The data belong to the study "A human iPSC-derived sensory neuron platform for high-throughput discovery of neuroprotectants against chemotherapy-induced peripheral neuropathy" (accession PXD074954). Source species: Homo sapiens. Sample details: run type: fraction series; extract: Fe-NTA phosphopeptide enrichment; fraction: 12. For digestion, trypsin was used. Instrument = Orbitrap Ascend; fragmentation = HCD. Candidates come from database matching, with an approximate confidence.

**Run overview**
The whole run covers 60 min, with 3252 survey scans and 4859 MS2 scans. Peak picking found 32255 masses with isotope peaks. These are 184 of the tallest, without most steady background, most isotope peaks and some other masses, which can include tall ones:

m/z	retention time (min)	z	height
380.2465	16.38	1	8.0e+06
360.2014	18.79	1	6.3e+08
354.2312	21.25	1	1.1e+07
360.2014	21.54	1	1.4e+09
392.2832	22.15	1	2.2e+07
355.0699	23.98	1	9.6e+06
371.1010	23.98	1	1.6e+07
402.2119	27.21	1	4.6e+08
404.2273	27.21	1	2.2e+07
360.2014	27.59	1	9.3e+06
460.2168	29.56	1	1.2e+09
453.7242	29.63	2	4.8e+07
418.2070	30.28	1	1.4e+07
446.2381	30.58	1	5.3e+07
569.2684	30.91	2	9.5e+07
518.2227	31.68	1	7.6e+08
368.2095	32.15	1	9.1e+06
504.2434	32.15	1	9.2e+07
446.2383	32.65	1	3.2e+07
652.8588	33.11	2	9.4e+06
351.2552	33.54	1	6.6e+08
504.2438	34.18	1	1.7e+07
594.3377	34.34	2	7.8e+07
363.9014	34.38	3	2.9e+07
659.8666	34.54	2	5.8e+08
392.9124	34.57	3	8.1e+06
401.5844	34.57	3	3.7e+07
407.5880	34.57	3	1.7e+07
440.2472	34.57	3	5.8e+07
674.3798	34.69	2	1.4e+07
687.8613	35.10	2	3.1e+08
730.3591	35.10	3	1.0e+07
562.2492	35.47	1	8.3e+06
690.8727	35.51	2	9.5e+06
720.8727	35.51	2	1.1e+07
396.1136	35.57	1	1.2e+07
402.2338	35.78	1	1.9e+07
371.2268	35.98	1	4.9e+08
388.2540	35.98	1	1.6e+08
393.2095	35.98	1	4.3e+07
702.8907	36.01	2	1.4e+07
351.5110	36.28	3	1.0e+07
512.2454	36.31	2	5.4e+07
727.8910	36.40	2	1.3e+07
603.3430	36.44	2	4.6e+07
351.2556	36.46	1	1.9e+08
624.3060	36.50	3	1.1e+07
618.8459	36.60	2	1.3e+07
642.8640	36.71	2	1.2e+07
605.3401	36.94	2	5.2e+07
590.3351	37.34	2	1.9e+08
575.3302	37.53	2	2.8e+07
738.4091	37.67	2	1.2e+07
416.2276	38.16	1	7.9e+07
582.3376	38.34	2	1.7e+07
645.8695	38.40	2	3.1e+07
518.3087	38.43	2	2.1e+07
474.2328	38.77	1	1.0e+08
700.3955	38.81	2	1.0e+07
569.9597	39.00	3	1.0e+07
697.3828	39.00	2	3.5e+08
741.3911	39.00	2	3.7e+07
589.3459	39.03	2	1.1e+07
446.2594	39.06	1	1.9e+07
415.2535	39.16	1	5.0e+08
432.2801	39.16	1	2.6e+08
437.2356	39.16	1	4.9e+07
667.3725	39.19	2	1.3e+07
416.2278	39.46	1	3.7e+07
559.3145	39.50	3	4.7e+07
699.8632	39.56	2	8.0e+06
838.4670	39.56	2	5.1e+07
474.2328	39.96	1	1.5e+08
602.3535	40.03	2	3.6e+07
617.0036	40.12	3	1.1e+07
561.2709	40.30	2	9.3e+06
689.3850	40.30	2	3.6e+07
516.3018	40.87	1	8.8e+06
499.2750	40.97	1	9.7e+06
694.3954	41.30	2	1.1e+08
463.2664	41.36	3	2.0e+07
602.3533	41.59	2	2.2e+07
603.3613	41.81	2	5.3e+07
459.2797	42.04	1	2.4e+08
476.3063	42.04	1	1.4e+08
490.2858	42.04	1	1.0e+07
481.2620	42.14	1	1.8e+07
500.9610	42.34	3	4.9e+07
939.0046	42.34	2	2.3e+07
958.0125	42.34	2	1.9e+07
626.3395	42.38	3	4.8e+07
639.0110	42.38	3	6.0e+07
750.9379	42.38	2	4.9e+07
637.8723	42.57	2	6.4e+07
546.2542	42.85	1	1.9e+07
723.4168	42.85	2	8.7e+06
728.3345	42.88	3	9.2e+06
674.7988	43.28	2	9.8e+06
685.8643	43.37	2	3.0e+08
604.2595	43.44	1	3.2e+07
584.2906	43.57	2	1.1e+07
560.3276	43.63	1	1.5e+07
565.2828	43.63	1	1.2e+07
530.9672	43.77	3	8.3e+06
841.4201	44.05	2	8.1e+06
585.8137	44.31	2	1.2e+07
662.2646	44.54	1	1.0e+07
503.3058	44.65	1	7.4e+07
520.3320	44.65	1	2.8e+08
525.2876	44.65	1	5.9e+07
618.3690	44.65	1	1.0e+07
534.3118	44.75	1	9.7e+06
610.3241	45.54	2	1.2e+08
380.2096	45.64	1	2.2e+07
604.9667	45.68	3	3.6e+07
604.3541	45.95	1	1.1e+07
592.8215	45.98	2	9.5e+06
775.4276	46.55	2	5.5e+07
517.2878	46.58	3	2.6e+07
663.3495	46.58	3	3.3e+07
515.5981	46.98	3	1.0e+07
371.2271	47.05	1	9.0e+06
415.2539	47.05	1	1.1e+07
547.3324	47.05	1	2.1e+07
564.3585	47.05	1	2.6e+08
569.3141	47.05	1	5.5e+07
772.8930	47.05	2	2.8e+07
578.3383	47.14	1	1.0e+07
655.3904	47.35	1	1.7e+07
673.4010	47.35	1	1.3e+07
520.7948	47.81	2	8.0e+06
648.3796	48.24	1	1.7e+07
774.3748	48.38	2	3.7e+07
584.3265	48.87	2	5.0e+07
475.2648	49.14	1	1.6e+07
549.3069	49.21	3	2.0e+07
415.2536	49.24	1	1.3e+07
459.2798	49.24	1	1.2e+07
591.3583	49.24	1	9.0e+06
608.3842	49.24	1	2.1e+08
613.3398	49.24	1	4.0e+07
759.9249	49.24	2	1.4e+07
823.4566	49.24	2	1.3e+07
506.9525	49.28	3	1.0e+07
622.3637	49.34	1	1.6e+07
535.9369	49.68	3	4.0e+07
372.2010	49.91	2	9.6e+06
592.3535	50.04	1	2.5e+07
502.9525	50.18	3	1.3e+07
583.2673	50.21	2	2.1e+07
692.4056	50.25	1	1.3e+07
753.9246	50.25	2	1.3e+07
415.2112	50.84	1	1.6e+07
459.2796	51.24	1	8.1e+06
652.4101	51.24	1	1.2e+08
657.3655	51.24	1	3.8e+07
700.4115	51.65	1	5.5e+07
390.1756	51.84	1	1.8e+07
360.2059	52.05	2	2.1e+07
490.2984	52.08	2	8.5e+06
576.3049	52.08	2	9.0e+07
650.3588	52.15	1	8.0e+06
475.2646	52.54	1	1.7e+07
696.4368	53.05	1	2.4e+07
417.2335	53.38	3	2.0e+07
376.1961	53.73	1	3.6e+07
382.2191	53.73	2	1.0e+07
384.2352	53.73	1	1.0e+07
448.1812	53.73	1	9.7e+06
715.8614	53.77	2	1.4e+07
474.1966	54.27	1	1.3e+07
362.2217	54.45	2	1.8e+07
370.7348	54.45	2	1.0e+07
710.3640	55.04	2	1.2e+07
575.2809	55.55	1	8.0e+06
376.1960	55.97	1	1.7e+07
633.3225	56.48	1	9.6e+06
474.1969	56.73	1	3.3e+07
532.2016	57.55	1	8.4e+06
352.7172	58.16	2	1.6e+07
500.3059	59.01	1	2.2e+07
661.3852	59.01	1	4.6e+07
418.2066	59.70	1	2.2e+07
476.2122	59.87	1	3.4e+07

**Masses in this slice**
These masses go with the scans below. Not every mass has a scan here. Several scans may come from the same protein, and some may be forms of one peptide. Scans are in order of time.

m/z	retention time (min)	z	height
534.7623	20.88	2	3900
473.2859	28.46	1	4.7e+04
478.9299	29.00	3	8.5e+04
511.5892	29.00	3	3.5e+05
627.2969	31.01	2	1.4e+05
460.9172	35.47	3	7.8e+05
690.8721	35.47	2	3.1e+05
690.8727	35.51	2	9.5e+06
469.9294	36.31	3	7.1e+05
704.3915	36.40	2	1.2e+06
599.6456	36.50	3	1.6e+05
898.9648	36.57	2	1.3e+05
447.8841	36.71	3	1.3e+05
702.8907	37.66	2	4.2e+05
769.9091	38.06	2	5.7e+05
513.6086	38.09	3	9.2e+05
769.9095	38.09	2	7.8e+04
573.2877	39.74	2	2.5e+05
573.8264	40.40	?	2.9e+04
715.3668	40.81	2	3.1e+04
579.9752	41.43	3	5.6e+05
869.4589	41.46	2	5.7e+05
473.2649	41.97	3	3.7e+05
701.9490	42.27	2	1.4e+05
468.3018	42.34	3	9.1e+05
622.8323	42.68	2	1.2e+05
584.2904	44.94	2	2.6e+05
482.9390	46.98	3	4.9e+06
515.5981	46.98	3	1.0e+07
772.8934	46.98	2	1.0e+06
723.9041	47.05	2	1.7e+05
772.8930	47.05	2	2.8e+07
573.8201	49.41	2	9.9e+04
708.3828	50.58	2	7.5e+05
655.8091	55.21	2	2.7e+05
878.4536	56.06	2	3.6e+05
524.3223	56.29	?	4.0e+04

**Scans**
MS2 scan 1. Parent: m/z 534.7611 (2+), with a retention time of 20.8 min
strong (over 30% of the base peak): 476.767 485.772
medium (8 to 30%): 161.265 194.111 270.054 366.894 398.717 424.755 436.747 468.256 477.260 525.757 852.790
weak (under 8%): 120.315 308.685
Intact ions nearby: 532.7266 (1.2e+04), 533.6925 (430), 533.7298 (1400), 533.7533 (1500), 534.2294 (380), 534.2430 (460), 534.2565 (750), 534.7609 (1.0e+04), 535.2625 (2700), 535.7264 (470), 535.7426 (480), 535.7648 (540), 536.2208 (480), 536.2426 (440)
Candidate sequences: unknown

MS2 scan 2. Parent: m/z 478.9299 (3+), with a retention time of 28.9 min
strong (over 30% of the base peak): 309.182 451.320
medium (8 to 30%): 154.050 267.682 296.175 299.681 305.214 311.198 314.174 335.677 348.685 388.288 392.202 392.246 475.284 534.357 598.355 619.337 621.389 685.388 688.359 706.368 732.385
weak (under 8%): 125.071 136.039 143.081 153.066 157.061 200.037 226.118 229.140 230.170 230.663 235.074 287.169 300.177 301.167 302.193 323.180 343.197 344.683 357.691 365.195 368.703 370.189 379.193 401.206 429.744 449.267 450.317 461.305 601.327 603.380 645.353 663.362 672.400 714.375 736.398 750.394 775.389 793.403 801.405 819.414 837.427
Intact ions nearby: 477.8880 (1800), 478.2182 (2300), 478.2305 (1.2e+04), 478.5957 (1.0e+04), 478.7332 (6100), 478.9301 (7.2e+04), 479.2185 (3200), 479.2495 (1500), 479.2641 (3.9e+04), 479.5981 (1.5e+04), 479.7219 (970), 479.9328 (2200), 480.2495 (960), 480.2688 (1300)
Candidate sequences:
1) (+304.21)-STS(-18.01)TSSM(+15.99)K(+304.21), probability 40%
2) (+304.21)-ST(-18.01)STSSM(+15.99)K(+304.21), probability 20%
3) (+304.21)-STST(-18.01)SSM(+15.99)K(+304.21), probability 15%
4) (+304.21)-STSTS(-18.01)SM(+15.99)K(+304.21), probability 10%
Too few site-determining ions to place the modification firmly.
Source protein: Microtubule-associated protein 4 (MAP4, P27816)
Assignments for the first candidate: 451.320 is y1+, 598.355 is y2+, 299.681 is y2++, 685.388 is y3+, 343.197 is y3++, 392.246 is b1+, 663.362 is b4+, 750.394 is b5+, 837.427 is b6+, 534.357 is y2-CH4SO+, 267.682 is y2-CH4SO++, 621.389 is y3-CH4SO+, 311.198 is y3-CH4SO++, 475.284 is b2-H2O+, 645.353 is b4-H2O+, 732.385 is b5-H2O+, 819.414 is b6-H2O+, 305.214 is cleaved tag

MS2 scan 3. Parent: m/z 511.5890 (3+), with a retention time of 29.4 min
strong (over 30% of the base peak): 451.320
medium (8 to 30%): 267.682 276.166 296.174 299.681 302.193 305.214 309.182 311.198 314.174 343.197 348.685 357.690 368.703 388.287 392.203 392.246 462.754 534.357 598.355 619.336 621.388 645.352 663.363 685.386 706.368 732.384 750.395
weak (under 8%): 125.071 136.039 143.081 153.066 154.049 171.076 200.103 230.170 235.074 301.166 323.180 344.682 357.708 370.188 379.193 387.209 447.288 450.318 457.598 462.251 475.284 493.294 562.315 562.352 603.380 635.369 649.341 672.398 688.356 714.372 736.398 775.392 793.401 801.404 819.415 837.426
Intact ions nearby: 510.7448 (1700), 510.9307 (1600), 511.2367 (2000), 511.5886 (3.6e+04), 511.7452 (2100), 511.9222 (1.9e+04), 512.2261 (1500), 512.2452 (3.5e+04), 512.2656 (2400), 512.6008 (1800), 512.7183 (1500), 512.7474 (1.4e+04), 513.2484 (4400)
Candidate sequences:
1) (+304.21)-STS(+79.97)TSSM(+15.99)K(+304.21), probability 65%
2) (+304.21)-STSTS(+79.97)SM(+15.99)K(+304.21), probability 15%
3) (+304.21)-STST(+79.97)SSM(+15.99)K(+304.21), probability 15%
Too few site-determining ions to place the modification firmly.
Source protein: Microtubule-associated protein 4 (MAP4, P27816)
Assignments for the first candidate: 451.320 is y1+, 598.355 is y2+, 299.681 is y2++, 685.386 is y3+, 343.197 is y3++, 392.246 is b1+, 493.294 is b2+, 534.357 is y2-CH4SO+, 267.682 is y2-CH4SO++, 621.388 is y3-CH4SO+, 311.198 is y3-CH4SO++, 475.284 is b2-H2O+, 562.315 is b3-H3PO4+, 663.363 is b4-H3PO4+, 750.395 is b5-H3PO4+, 837.426 is b6-H3PO4+, 305.214 is cleaved tag

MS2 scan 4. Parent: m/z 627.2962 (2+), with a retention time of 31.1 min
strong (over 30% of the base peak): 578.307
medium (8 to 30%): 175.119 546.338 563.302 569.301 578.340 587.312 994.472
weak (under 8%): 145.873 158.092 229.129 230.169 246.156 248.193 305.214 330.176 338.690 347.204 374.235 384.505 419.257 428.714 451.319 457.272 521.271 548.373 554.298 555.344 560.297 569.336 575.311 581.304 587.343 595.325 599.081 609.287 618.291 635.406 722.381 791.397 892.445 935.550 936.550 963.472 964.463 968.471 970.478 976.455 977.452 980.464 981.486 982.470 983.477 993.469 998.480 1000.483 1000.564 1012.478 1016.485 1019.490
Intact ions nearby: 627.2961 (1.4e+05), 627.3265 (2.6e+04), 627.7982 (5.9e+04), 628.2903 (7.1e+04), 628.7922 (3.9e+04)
Candidate sequences:
1) (+304.21)-NSS(+79.97)FSTAR, probability 70%
2) (+304.21)-NS(+79.97)SFSTAR, probability 30%
Too few site-determining ions to place the modification firmly.
Source protein: SH3 and PX domain-containing protein 2A (SH3PXD2A, Q5TCZ1)
Assignments for the first candidate: 175.119 is y1+, 246.156 is y2+, 347.204 is y3+, 581.304 is y5+, 419.257 is b1+, 158.092 is y1-NH3+, 229.129 is y2-NH3+, 330.176 is y3-NH3+, 575.311 is b3-H3PO4+, 722.381 is b4-H3PO4+, 981.486 is b7-H3PO4+, 578.307 is prec-H3PO4++, 618.291 is prec-H2O++, 305.214 is cleaved tag

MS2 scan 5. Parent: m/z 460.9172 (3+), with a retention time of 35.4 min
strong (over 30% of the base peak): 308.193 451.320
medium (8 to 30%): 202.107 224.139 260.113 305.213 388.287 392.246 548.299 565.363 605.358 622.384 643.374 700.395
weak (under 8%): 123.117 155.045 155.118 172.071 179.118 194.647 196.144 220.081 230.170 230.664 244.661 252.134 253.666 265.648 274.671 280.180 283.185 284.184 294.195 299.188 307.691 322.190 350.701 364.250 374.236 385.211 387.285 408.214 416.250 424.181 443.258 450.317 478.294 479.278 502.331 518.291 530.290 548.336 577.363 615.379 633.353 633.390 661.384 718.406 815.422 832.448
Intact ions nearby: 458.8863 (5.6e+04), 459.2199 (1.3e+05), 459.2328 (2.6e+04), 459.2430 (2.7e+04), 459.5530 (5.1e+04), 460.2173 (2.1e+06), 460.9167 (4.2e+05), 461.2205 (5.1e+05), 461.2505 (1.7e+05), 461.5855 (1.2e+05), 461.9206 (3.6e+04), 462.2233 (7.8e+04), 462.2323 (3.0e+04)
Candidate sequences:
1) (+304.21)-SSS(+79.97)LGNK(+304.21), probability 95%
Source protein: Serine/threonine-protein kinase WNK1 (WNK1, Q9H4A3) (or a close relative)
Assignments: 451.320 is y1+, 565.363 is y2+, 283.185 is y2++, 622.384 is y3+, 392.246 is b1+, 479.278 is b2+, 548.336 is y2-NH3+, 274.671 is y2-NH3++, 605.358 is y3-NH3+, 548.299 is b3-H3PO4+, 661.384 is b4-H3PO4+, 718.406 is b5-H3PO4+, 832.448 is b6-H3PO4+, 364.250 is a1+, 305.213 is cleaved tag

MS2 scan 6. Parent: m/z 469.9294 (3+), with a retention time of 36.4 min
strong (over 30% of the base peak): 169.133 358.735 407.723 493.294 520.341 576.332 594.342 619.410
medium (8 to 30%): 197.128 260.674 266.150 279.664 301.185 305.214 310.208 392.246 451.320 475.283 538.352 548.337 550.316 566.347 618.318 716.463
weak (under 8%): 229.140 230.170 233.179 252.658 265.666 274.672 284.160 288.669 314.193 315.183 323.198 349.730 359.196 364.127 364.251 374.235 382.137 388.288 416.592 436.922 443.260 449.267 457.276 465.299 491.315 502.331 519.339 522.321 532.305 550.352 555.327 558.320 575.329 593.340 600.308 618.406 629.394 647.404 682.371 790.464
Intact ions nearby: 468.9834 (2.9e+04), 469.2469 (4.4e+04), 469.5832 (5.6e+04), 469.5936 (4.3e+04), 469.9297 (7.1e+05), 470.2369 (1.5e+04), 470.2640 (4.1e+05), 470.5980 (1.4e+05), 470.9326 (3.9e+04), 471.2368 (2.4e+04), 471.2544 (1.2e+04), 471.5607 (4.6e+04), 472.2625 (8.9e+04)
Candidate sequences:
1) (+304.21)-STTPVS(+79.97)K(+304.21), probability 99%
Source protein: Transducin-like enhancer protein 4 (TLE4, Q04727) (or a close relative)
Assignments: 451.320 is y1+, 618.318 is y2+, 359.196 is y3++, 407.723 is y4++, 392.246 is b1+, 493.294 is b2+, 594.342 is b3+, 790.464 is b5+, 520.341 is y2-H3PO4+, 600.308 is y2-H2O+, 260.674 is y2-H3PO4++, 619.410 is y3-H3PO4+, 310.208 is y3-H3PO4++, 716.463 is y4-H3PO4+, 358.735 is y4-H3PO4++, 475.283 is b2-H2O+, 576.332 is b3-H2O+, 364.251 is a1+, 465.299 is a2+, 566.347 is a3+, 169.133 is PV-CO internal, 197.128 is PV internal, 364.127 is PVS(+79.97) internal, 305.214 is cleaved tag

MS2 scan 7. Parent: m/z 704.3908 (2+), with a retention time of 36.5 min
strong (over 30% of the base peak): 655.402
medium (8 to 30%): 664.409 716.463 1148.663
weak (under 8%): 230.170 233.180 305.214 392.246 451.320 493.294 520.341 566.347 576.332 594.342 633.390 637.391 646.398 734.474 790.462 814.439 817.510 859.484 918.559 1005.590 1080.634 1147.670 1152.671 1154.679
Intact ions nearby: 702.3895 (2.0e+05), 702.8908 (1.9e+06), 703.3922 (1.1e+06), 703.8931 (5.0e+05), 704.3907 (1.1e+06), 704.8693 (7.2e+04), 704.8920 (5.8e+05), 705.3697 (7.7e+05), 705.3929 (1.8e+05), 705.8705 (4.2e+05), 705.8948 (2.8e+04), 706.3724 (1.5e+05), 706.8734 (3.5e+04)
The same neutral mass as scan 6, in a different charge state and at about the same time. Shared peaks include that scan's b1+, b2+, b3+, b5+ and y1+.
Candidate sequences:
1) (+304.21)-STTPVS(+79.97)K(+304.21), probability 99%
Source protein: Transducin-like enhancer protein 4 (TLE4, Q04727) (or a close relative)
Assignments: 451.320 is y1+, 814.439 is y4+, 392.246 is b1+, 493.294 is b2+, 594.342 is b3+, 790.462 is b5+, 520.341 is y2-H3PO4+, 716.463 is y4-H3PO4+, 817.510 is y5-H3PO4+, 918.559 is y6-H3PO4+, 576.332 is b3-H2O+, 859.484 is b6-H3PO4+, 566.347 is a3+, 655.402 is prec-H3PO4++, 305.214 is cleaved tag

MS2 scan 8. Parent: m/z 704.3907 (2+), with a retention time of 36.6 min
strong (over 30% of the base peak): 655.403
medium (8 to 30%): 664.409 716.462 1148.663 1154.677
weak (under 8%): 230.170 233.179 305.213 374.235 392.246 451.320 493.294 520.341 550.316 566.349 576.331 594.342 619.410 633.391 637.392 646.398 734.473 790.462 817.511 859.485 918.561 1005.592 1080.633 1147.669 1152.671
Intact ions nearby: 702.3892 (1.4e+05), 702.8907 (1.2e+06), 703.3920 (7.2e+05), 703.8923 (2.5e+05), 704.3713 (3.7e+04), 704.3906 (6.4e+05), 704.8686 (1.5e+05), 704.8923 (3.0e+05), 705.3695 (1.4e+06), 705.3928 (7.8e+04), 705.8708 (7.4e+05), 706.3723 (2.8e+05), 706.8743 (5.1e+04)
Same precursor as scan 7 and at about the same time. Shared peaks include that scan's b1+, b2+, b3+, b5+ and y1+.
Candidate sequences:
1) (+304.21)-STTPVS(+79.97)K(+304.21), probability 99%
Source protein: Transducin-like enhancer protein 4 (TLE4, Q04727) (or a close relative)
Assignments: 451.320 is y1+, 392.246 is b1+, 493.294 is b2+, 594.342 is b3+, 790.462 is b5+, 520.341 is y2-H3PO4+, 619.410 is y3-H3PO4+, 716.462 is y4-H3PO4+, 817.511 is y5-H3PO4+, 918.561 is y6-H3PO4+, 576.331 is b3-H2O+, 859.485 is b6-H3PO4+, 566.349 is a3+, 655.403 is prec-H3PO4++, 305.213 is cleaved tag

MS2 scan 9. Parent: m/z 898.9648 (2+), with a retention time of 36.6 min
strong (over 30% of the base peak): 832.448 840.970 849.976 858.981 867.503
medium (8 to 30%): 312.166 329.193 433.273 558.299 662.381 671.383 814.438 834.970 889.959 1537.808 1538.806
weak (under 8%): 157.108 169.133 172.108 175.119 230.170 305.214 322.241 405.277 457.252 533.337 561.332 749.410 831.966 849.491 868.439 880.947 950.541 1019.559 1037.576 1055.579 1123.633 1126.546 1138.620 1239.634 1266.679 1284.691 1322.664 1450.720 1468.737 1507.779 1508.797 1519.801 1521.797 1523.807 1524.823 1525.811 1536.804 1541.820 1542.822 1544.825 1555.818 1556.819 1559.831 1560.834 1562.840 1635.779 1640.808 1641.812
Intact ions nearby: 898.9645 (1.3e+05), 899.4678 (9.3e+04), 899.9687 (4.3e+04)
Candidate sequences:
1) (+304.21)-QQTST(+79.97)PVLTQPGR, probability 99%
Source protein: Rho GTPase-activating protein 21 (ARHGAP21, Q5T5U3)
Assignments: 175.119 is y1+, 329.193 is y3+, 457.252 is y4+, 558.299 is y5+, 671.383 is y6+, 867.503 is y8+, 433.273 is b1+, 561.332 is b2+, 662.381 is b3+, 749.410 is b4+, 1126.546 is b7+, 1239.634 is b8+, 1468.737 is b10+, 157.108 is y1-H2O+, 312.166 is y3-NH3+, 849.491 is y8-H2O+, 950.541 is y9-H3PO4+, 1037.576 is y10-H3PO4+, 1138.620 is y11-H3PO4+, 1266.679 is y12-H3PO4+, 832.448 is b5-H3PO4+, 1322.664 is b9-H2O+, 1450.720 is b10-H2O+, 1524.823 is b12-H3PO4+, 405.277 is a1+, 533.337 is a2+, 849.976 is prec-H3PO4++, 889.959 is prec-H2O++, 305.214 is cleaved tag

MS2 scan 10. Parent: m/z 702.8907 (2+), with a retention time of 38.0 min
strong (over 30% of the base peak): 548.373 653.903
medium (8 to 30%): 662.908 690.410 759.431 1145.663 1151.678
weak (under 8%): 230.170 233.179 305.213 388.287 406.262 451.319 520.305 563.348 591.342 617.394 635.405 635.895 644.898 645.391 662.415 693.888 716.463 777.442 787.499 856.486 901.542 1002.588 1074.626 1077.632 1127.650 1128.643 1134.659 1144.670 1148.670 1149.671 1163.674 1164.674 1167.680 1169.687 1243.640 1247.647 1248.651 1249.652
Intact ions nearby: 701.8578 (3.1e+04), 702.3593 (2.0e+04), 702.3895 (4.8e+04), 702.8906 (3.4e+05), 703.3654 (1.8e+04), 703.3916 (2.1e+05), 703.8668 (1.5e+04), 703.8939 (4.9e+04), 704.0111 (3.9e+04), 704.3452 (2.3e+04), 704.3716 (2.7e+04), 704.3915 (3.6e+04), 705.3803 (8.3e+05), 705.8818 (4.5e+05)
Candidate sequences:
1) (+304.21)-TNAVS(+79.97)PK(+304.21), probability 99%
Source protein: Dynamin-binding protein (DNMBP, Q6XZF7)
Assignments: 451.319 is y1+, 548.373 is y2+, 406.262 is b1+, 520.305 is b2+, 591.342 is b3+, 690.410 is b4+, 617.394 is y3-H3PO4+, 716.463 is y4-H3PO4+, 787.499 is y5-H3PO4+, 901.542 is y6-H3PO4+, 759.431 is b5-H3PO4+, 856.486 is b6-H3PO4+, 563.348 is a3+, 662.415 is a4+, 653.903 is prec-H3PO4++, 693.888 is prec-H2O++, 305.213 is cleaved tag

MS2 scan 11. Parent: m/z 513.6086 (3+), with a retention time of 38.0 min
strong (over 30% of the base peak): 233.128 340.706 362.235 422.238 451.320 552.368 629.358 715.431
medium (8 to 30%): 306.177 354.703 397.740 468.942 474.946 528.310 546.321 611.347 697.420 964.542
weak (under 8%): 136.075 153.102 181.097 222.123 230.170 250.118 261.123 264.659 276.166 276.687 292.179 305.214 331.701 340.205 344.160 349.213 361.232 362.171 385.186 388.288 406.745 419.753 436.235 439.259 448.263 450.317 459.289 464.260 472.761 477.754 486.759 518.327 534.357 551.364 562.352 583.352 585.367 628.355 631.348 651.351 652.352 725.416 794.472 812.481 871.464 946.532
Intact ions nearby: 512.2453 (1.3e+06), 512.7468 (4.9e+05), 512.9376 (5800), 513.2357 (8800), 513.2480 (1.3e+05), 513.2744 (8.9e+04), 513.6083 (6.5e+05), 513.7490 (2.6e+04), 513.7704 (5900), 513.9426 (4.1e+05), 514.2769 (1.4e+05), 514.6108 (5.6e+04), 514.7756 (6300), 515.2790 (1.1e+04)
Candidate sequences:
1) (+304.21)-GPST(+79.97)PYTK(+304.21), probability 95%
Source protein: SWI/SNF complex subunit SMARCC2 (SMARCC2, Q8TAQ2)
Assignments: 451.320 is y1+, 552.368 is y2+, 276.687 is y2++, 715.431 is y3+, 812.481 is y4+, 406.745 is y4++, 362.235 is b1+, 459.289 is b2+, 546.321 is b3+, 534.357 is y2-H2O+, 697.420 is y3-H2O+, 349.213 is y3-H2O++, 794.472 is y4-H2O+, 397.740 is y4-H2O++, 448.263 is y5-H3PO4++, 528.310 is b3-H2O+, 629.358 is b4-H3PO4+, 518.327 is a3+, 233.128 is PY-CO internal, 261.123 is PY internal, 344.160 is PYT-H2O internal, 362.171 is PYT internal, 136.075 is immonium Y, 305.214 is cleaved tag

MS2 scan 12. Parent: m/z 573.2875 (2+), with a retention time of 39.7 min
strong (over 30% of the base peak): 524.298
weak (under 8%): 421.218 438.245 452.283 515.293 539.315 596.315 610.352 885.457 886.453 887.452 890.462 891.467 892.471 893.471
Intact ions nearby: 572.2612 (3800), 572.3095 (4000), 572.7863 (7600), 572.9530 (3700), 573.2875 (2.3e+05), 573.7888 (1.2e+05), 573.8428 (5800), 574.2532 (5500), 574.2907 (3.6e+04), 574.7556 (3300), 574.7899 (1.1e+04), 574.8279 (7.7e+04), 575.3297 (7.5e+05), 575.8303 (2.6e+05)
Candidate sequences: no peptide assigned

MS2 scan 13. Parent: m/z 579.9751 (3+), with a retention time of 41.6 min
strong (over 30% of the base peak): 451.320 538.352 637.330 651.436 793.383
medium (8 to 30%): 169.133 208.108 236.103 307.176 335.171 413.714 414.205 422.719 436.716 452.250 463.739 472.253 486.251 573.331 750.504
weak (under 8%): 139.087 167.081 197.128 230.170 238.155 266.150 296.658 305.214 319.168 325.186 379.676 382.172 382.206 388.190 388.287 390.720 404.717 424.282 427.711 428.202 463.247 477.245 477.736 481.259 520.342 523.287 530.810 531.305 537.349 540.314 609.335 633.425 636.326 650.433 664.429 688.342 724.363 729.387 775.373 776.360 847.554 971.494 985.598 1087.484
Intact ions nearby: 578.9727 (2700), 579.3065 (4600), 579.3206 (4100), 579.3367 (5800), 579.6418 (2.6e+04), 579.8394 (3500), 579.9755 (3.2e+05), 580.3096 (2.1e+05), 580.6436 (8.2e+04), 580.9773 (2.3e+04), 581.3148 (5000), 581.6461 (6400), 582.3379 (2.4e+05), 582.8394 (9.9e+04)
Candidate sequences:
1) (+304.21)-M(+15.99)ANSS(+79.97)PVLSK(+304.21), probability 98%
Source protein: Pre-mRNA-splicing factor CWC25 homolog (CWC25, Q9NXE8)
Assignments: 451.320 is y1+, 538.352 is y2+, 651.436 is y3+, 750.504 is y4+, 847.554 is y5+, 424.282 is y5++, 452.250 is b1+, 523.287 is b2+, 637.330 is b3+, 724.363 is b4+, 1087.484 is b7+, 520.342 is y2-H2O+, 633.425 is y3-H2O+, 573.331 is b3-CH4SO+, 793.383 is b5-H3PO4+, 609.335 is a3+, 169.133 is PV-CO internal, 197.128 is PV internal, 305.214 is cleaved tag

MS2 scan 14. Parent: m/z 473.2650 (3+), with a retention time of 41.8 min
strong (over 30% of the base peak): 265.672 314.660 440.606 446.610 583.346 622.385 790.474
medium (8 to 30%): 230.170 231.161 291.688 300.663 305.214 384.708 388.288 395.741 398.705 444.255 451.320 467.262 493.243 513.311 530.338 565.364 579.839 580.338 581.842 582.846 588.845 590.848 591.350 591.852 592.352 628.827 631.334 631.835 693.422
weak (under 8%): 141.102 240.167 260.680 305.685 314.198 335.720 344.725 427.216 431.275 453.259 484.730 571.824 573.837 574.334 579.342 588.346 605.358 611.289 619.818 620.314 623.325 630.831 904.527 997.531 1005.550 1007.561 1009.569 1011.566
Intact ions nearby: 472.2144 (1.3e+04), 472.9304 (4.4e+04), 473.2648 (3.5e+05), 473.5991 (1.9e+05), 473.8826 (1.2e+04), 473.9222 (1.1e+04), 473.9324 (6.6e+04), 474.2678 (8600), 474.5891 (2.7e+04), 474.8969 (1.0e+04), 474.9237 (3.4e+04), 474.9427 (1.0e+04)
Candidate sequences:
1) (+304.21)-RS(+79.97)PAGNK(+304.21), probability 99%
Source protein: FERM, ARHGEF and pleckstrin domain-containing protein 1 (FARP1, Q9Y4F1)
Assignments: 451.320 is y1+, 565.364 is y2+, 622.385 is y3+, 693.422 is y4+, 790.474 is y5+, 395.741 is y5++, 231.161 is b1++, 314.660 is b2++, 398.705 is b4++, 427.216 is b5++, 605.358 is y3-NH3+, 530.338 is b2-H3PO4+, 611.289 is b2-NH3+, 265.672 is b2-H3PO4++, 314.198 is b3-H3PO4++, 440.606 is prec-H3PO4+++, 467.262 is prec-H2O+++, 305.214 is cleaved tag

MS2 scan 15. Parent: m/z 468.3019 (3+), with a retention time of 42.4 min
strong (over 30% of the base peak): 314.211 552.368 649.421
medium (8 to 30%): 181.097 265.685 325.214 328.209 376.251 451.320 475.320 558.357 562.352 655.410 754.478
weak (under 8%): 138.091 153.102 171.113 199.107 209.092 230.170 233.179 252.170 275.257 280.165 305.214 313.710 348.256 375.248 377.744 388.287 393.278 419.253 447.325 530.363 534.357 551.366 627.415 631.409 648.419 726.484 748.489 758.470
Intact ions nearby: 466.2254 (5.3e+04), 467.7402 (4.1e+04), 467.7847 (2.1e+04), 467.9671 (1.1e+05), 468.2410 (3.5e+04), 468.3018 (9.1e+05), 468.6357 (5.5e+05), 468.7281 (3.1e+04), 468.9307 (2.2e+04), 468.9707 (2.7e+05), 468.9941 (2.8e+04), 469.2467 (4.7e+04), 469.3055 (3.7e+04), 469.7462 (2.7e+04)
Candidate sequences:
1) (+304.21)-AVT(-18.01)PVPTK(+304.21), probability 90%
Source protein: La-related protein 1 (LARP1, Q6PKG0)
Assignments: 451.320 is y1+, 552.368 is y2+, 649.421 is y3+, 325.214 is y3++, 748.489 is y4+, 376.251 is b1+, 475.320 is b2+, 558.357 is b3+, 655.410 is b4+, 754.478 is b5+, 534.357 is y2-H2O+, 631.409 is y3-H2O+, 348.256 is a1+, 447.325 is a2+, 530.363 is a3+, 627.415 is a4+, 726.484 is a5+, 153.102 is T(-18.01)P-CO internal, 171.113 is PT-CO internal, 181.097 is T(-18.01)P internal, 199.107 is PT internal, 280.165 is VT(-18.01)P internal, 305.214 is cleaved tag

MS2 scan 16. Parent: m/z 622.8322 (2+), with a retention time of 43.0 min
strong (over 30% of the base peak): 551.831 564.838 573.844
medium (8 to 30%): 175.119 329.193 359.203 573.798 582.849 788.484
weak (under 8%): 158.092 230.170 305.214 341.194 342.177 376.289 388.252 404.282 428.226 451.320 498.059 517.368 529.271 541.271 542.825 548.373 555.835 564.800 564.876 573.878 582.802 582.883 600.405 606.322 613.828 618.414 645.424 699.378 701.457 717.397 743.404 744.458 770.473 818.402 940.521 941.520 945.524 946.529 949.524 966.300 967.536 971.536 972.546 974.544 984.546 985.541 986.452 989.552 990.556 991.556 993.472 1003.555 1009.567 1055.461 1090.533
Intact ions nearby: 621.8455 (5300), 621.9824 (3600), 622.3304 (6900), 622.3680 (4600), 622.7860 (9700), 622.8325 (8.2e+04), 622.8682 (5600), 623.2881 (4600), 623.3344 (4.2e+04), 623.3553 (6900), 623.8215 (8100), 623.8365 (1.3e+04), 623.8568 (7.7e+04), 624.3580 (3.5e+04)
Candidate sequences:
1) (+304.21)-VLTTS(+79.97)PSR, probability 95%
Source protein: Pleckstrin homology-like domain family B member 1 (PHLDB1, Q86UU1)
Assignments: 175.119 is y1+, 359.203 is y3+, 404.282 is b1+, 517.368 is b2+, 618.414 is b3+, 158.092 is y1-NH3+, 341.194 is y3-H2O+, 342.177 is y3-NH3+, 428.226 is y4-H3PO4+, 529.271 is y5-H3PO4+, 743.404 is y7-H3PO4+, 600.405 is b3-H2O+, 701.457 is b4-H2O+, 788.484 is b5-H3PO4+, 376.289 is a1+, 573.844 is prec-H3PO4++, 613.828 is prec-H2O++, 305.214 is cleaved tag

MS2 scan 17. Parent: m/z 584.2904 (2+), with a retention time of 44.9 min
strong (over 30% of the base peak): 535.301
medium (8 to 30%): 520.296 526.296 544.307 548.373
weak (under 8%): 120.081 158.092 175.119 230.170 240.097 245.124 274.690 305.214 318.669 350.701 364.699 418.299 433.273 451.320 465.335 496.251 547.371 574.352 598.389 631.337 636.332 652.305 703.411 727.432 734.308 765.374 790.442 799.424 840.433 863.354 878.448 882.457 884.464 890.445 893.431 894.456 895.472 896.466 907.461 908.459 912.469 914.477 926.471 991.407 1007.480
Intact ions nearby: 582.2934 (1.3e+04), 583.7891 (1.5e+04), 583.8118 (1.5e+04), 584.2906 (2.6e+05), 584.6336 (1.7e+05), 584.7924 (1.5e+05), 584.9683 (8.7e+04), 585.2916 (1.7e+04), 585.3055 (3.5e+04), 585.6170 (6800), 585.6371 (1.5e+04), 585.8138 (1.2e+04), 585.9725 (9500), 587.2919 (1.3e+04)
Candidate sequences:
1) (+304.21)-LSS(+79.97)FSSR, probability 50%
2) (+304.21)-LS(+79.97)SFSSR, probability 40%
Too few site-determining ions to place the modification firmly.
Source protein: Arf-GAP with SH3 domain, ANK repeat and PH domain-containing protein 1 (ASAP1, Q9ULH1)
Assignments for the first candidate: 175.119 is y1+, 496.251 is y4+, 418.299 is b1+, 158.092 is y1-NH3+, 245.124 is y2-NH3+, 652.305 is y6-H3PO4+, 574.352 is b3-H3PO4+, 895.472 is b6-H3PO4+, 535.301 is prec-H3PO4++, 120.081 is immonium F, 305.214 is cleaved tag

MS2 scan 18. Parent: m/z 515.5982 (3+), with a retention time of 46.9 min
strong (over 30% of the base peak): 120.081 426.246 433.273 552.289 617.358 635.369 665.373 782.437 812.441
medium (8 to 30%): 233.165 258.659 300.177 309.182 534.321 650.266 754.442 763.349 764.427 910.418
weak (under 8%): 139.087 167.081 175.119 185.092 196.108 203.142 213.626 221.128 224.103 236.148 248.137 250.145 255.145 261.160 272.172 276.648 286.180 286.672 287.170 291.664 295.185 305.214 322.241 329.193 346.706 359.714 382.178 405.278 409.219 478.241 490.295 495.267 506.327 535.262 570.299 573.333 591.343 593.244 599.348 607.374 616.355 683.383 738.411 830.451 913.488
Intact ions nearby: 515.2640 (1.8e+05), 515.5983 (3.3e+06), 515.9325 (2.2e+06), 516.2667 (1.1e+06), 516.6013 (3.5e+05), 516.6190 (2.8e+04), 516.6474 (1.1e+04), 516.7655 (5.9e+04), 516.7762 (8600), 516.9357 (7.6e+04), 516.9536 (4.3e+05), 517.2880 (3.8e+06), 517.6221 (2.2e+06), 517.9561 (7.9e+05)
Candidate sequences:
1) (+304.21)-QTTFLGS(+79.97)PGPR, probability 99%
Source protein: Oxysterol-binding protein-related protein 5 (OSBPL5, Q9H0X9)
Assignments: 175.119 is y1+, 272.172 is y2+, 329.193 is y3+, 426.246 is y4+, 213.626 is y4++, 593.244 is y5+, 650.266 is y6+, 763.349 is y7+, 382.178 is y7++, 910.418 is y8+, 433.273 is b1+, 534.321 is b2+, 635.369 is b3+, 782.437 is b4+, 255.145 is y2-NH3+, 409.219 is y4-NH3+, 495.267 is y5-H3PO4+, 248.137 is y5-H3PO4++, 552.289 is y6-H3PO4+, 276.648 is y6-H3PO4++, 665.373 is y7-H3PO4+, 812.441 is y8-H3PO4+, 913.488 is y9-H3PO4+, 617.358 is b3-H2O+, 764.427 is b4-H2O+, 405.278 is a1+, 506.327 is a2+, 607.374 is a3+, 754.442 is a4+, 233.165 is FL-CO internal, 261.160 is FL internal, 120.081 is immonium F, 305.214 is cleaved tag

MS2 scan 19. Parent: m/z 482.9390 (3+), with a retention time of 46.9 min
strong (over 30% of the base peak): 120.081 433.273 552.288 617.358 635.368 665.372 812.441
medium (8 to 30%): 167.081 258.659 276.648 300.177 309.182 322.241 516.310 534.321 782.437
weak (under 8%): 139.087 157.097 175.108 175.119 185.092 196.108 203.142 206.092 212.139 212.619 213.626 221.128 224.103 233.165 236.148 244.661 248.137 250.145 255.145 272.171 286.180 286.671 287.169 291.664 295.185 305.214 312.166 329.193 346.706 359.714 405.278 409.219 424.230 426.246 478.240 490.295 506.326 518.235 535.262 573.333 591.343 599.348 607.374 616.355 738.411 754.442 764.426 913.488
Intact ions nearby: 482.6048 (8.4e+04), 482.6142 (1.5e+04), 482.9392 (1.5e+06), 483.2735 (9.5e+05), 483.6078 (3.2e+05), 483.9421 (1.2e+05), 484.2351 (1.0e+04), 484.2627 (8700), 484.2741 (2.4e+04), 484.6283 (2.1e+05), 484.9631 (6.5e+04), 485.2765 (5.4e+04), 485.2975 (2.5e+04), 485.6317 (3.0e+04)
Against scan 18, the neutral mass is about 97.98 Da lighter. The peaks in common include that scan's b2+, b3+, b4+, y1+, y2+, y3+, y4+ and y4++. Moved by the same mass: scan 18's y6+ to 552.288, y7+ to 665.372, y8+ to 812.441.
Candidate sequences:
1) (+304.21)-QTTFLGS(-18.01)PGPR, probability 90%
Source protein: Oxysterol-binding protein-related protein 5 (OSBPL5, Q9H0X9)
Assignments: 175.119 is y1+, 272.171 is y2+, 329.193 is y3+, 426.246 is y4+, 213.626 is y4++, 248.137 is y5++, 552.288 is y6+, 276.648 is y6++, 665.372 is y7+, 812.441 is y8+, 913.488 is y9+, 433.273 is b1+, 534.321 is b2+, 635.368 is b3+, 782.437 is b4+, 255.145 is y2-NH3+, 312.166 is y3-NH3+, 409.219 is y4-NH3+, 478.240 is y5-NH3+, 535.262 is y6-NH3+, 516.310 is b2-H2O+, 617.358 is b3-H2O+, 764.426 is b4-H2O+, 405.278 is a1+, 506.326 is a2+, 607.374 is a3+, 754.442 is a4+, 139.087 is S(-18.01)P-CO internal, 167.081 is S(-18.01)P internal, 206.092 is GS(-18.01)P-H2O internal, 224.103 is GS(-18.01)P internal, 120.081 is immonium F, 305.214 is cleaved tag

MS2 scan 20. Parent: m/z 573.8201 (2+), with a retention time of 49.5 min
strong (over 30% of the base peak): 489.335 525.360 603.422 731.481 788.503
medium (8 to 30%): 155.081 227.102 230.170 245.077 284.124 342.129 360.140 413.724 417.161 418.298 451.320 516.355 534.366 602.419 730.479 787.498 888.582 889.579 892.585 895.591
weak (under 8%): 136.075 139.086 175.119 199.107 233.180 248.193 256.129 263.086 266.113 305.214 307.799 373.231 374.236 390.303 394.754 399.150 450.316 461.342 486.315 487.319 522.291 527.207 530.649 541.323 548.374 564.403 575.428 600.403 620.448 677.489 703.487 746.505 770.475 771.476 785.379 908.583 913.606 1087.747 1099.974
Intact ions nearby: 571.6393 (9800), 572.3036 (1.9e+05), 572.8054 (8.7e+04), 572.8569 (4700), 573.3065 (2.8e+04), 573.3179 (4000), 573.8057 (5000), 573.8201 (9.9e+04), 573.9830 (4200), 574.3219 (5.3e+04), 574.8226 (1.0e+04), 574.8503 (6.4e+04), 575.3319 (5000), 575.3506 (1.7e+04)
Candidate sequences:
1) (+304.21)-LAIQGPED, probability 99%
Source protein: Myeloid leukemia factor 2 (MLF2, Q15773)
Assignments: 263.086 is y2+, 360.140 is y3+, 417.161 is y4+, 418.298 is b1+, 489.335 is b2+, 602.419 is b3+, 730.479 is b4+, 787.498 is b5+, 245.077 is y2-H2O+, 342.129 is y3-H2O+, 399.150 is y4-H2O+, 527.207 is y5-H2O+, 770.475 is b5-NH3+, 390.303 is a1+, 461.342 is a2+, 266.113 is GPE-H2O internal, 284.124 is GPE internal, 305.214 is cleaved tag

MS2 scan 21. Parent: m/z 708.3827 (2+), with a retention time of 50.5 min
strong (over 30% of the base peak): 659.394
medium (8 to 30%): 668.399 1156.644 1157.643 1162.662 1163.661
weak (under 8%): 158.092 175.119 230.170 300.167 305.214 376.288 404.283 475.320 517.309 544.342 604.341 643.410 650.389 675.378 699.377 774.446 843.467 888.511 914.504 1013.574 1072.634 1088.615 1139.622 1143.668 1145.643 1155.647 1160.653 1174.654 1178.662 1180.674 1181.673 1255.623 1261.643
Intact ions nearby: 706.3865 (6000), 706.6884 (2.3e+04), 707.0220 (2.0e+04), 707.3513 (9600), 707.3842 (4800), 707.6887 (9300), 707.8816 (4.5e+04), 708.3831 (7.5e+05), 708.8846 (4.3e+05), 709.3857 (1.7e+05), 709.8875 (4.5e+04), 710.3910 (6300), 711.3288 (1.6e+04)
Candidate sequences:
1) (+304.21)-VAS(+79.97)VASSLAAR, probability 99%
Source protein: Protocadherin-16 (DCHS1, Q96JQ0)
Assignments: 175.119 is y1+, 517.309 is y5+, 604.341 is y6+, 675.378 is y7+, 774.446 is y8+, 404.283 is b1+, 475.320 is b2+, 158.092 is y1-NH3+, 300.167 is y3-NH3+, 843.467 is y9-H3PO4+, 914.504 is y10-H3PO4+, 544.342 is b3-H3PO4+, 643.410 is b4-H3PO4+, 888.511 is b7-H3PO4+, 1072.634 is b9-H3PO4+, 1143.668 is b10-H3PO4+, 376.288 is a1+, 659.394 is prec-H3PO4++, 699.377 is prec-H2O++, 305.214 is cleaved tag

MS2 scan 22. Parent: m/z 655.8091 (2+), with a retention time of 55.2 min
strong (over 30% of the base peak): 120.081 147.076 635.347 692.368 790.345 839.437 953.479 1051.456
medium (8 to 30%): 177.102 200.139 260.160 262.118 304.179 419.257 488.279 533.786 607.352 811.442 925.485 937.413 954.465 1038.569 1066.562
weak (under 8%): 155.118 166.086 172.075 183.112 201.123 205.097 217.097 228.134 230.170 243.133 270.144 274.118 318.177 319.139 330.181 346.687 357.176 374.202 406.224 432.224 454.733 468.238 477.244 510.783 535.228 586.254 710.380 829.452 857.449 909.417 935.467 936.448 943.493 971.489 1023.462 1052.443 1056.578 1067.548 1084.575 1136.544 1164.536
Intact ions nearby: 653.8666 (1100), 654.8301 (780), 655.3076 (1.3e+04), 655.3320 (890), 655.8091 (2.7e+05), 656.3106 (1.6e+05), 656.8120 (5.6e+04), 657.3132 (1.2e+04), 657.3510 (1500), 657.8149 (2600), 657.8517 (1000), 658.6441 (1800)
Candidate sequences:
1) (+304.21)-NS(+79.97)FGFNIQ, probability 99%
Source protein: Protocadherin beta-10 (PCDHB10, Q9UN67)
Assignments: 147.076 is y1+, 260.160 is y2+, 374.202 is y3+, 419.257 is b1+, 586.254 is b2+, 790.345 is b4+, 937.413 is b5+, 1051.456 is b6+, 1164.536 is b7+, 243.133 is y2-NH3+, 357.176 is y3-NH3+, 488.279 is b2-H3PO4+, 635.347 is b3-H3PO4+, 692.368 is b4-H3PO4+, 839.437 is b5-H3PO4+, 953.479 is b6-H3PO4+, 1066.562 is b7-H3PO4+, 909.417 is a5+, 1023.462 is a6+, 1136.544 is a7+, 177.102 is FG-CO internal, 200.139 is NI-CO internal, 205.097 is FG internal, 228.134 is NI internal, 262.118 is FN internal, 319.139 is GFN internal, 432.224 is GFNI internal, 120.081 is immonium F

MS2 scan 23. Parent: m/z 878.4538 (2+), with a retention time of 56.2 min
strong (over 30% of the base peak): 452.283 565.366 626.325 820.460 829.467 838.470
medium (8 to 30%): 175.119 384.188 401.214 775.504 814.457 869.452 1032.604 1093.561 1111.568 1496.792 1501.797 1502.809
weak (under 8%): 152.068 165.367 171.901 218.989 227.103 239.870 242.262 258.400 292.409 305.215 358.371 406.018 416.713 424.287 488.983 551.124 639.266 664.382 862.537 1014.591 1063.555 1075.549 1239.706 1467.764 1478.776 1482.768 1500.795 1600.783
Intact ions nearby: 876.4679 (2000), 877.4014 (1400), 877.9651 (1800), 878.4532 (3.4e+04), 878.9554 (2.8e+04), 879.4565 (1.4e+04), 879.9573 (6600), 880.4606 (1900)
Candidate sequences:
1) (+304.21)-FLPISST(+79.97)PQPER, probability 70%
2) (+304.21)-FLPISS(+79.97)TPQPER, probability 25%
Too few site-determining ions to place the modification firmly.
Source protein: Protein spire homolog 1 (SPIRE1, Q08AE8)
Assignments for the first candidate: 175.119 is y1+, 401.214 is y3+, 626.325 is y5+, 452.283 is b1+, 565.366 is b2+, 775.504 is b4+, 862.537 is b5+, 384.188 is y3-NH3+, 1093.561 is y10-H3PO4+, 1032.604 is b7-H3PO4+, 424.287 is a1+, 829.467 is prec-H3PO4++, 869.452 is prec-H2O++, 227.103 is PE internal, 305.215 is cleaved tag

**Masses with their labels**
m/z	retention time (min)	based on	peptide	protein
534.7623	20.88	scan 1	no label	-
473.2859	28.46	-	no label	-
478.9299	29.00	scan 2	(+304.21)-STS(-18.01)TSSM(+15.99)K(+304.21) (site uncertain)	MAP4
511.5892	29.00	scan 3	(+304.21)-STS(+79.97)TSSM(+15.99)K(+304.21) (site uncertain)	MAP4
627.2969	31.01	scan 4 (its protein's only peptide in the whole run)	(+304.21)-NSS(+79.97)FSTAR (site uncertain)	SH3PXD2A (rests on one peptide)
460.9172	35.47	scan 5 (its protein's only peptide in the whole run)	(+304.21)-SSS(+79.97)LGNK(+304.21)	WNK1 (or a close relative) (rests on one peptide)
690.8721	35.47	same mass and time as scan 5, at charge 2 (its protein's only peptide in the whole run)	(+304.21)-SSS(+79.97)LGNK(+304.21)	WNK1 (or a close relative) (rests on one peptide)
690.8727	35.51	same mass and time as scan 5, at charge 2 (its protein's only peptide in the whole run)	(+304.21)-SSS(+79.97)LGNK(+304.21)	WNK1 (or a close relative) (rests on one peptide)
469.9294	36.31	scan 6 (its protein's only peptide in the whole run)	(+304.21)-STTPVS(+79.97)K(+304.21)	TLE4 (or a close relative) (rests on one peptide)
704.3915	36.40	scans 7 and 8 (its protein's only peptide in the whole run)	(+304.21)-STTPVS(+79.97)K(+304.21)	TLE4 (or a close relative) (rests on one peptide)
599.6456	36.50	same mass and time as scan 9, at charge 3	(+304.21)-QQTST(+79.97)PVLTQPGR	ARHGAP21
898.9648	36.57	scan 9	(+304.21)-QQTST(+79.97)PVLTQPGR	ARHGAP21
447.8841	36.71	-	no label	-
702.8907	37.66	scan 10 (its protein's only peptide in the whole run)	(+304.21)-TNAVS(+79.97)PK(+304.21)	DNMBP (rests on one peptide)
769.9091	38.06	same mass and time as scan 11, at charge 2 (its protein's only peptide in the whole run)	(+304.21)-GPST(+79.97)PYTK(+304.21)	SMARCC2 (rests on one peptide)
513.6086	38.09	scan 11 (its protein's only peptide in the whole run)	(+304.21)-GPST(+79.97)PYTK(+304.21)	SMARCC2 (rests on one peptide)
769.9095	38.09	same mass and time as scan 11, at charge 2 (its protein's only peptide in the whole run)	(+304.21)-GPST(+79.97)PYTK(+304.21)	SMARCC2 (rests on one peptide)
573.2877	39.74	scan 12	no label	-
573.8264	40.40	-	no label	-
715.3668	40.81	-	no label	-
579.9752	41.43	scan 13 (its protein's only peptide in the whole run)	(+304.21)-M(+15.99)ANSS(+79.97)PVLSK(+304.21)	CWC25 (rests on one peptide)
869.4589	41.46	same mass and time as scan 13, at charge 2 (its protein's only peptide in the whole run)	(+304.21)-M(+15.99)ANSS(+79.97)PVLSK(+304.21)	CWC25 (rests on one peptide)
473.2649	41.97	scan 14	(+304.21)-RS(+79.97)PAGNK(+304.21)	FARP1
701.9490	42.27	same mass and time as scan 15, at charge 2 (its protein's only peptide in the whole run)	(+304.21)-AVT(-18.01)PVPTK(+304.21)	LARP1 (rests on one peptide)
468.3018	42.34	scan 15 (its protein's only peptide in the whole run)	(+304.21)-AVT(-18.01)PVPTK(+304.21)	LARP1 (rests on one peptide)
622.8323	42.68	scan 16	(+304.21)-VLTTS(+79.97)PSR	PHLDB1
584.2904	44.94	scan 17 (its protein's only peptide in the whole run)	(+304.21)-LSS(+79.97)FSSR (site uncertain)	ASAP1 (rests on one peptide)
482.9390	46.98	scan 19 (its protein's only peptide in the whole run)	(+304.21)-QTTFLGS(-18.01)PGPR	OSBPL5 (rests on one peptide)
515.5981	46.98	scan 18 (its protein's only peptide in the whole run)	(+304.21)-QTTFLGS(+79.97)PGPR	OSBPL5 (rests on one peptide)
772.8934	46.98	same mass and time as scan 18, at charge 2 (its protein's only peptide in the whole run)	(+304.21)-QTTFLGS(+79.97)PGPR	OSBPL5 (rests on one peptide)
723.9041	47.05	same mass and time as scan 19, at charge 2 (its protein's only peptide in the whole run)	(+304.21)-QTTFLGS(-18.01)PGPR	OSBPL5 (rests on one peptide)
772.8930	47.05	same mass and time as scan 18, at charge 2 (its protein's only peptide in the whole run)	(+304.21)-QTTFLGS(+79.97)PGPR	OSBPL5 (rests on one peptide)
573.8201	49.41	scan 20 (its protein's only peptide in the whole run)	(+304.21)-LAIQGPED	MLF2 (rests on one peptide)
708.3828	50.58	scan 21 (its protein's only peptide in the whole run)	(+304.21)-VAS(+79.97)VASSLAAR	DCHS1 (rests on one peptide)
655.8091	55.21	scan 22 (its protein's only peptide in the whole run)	(+304.21)-NS(+79.97)FGFNIQ	PCDHB10 (rests on one peptide)
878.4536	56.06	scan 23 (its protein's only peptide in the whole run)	(+304.21)-FLPISST(+79.97)PQPER (site uncertain)	SPIRE1 (rests on one peptide)
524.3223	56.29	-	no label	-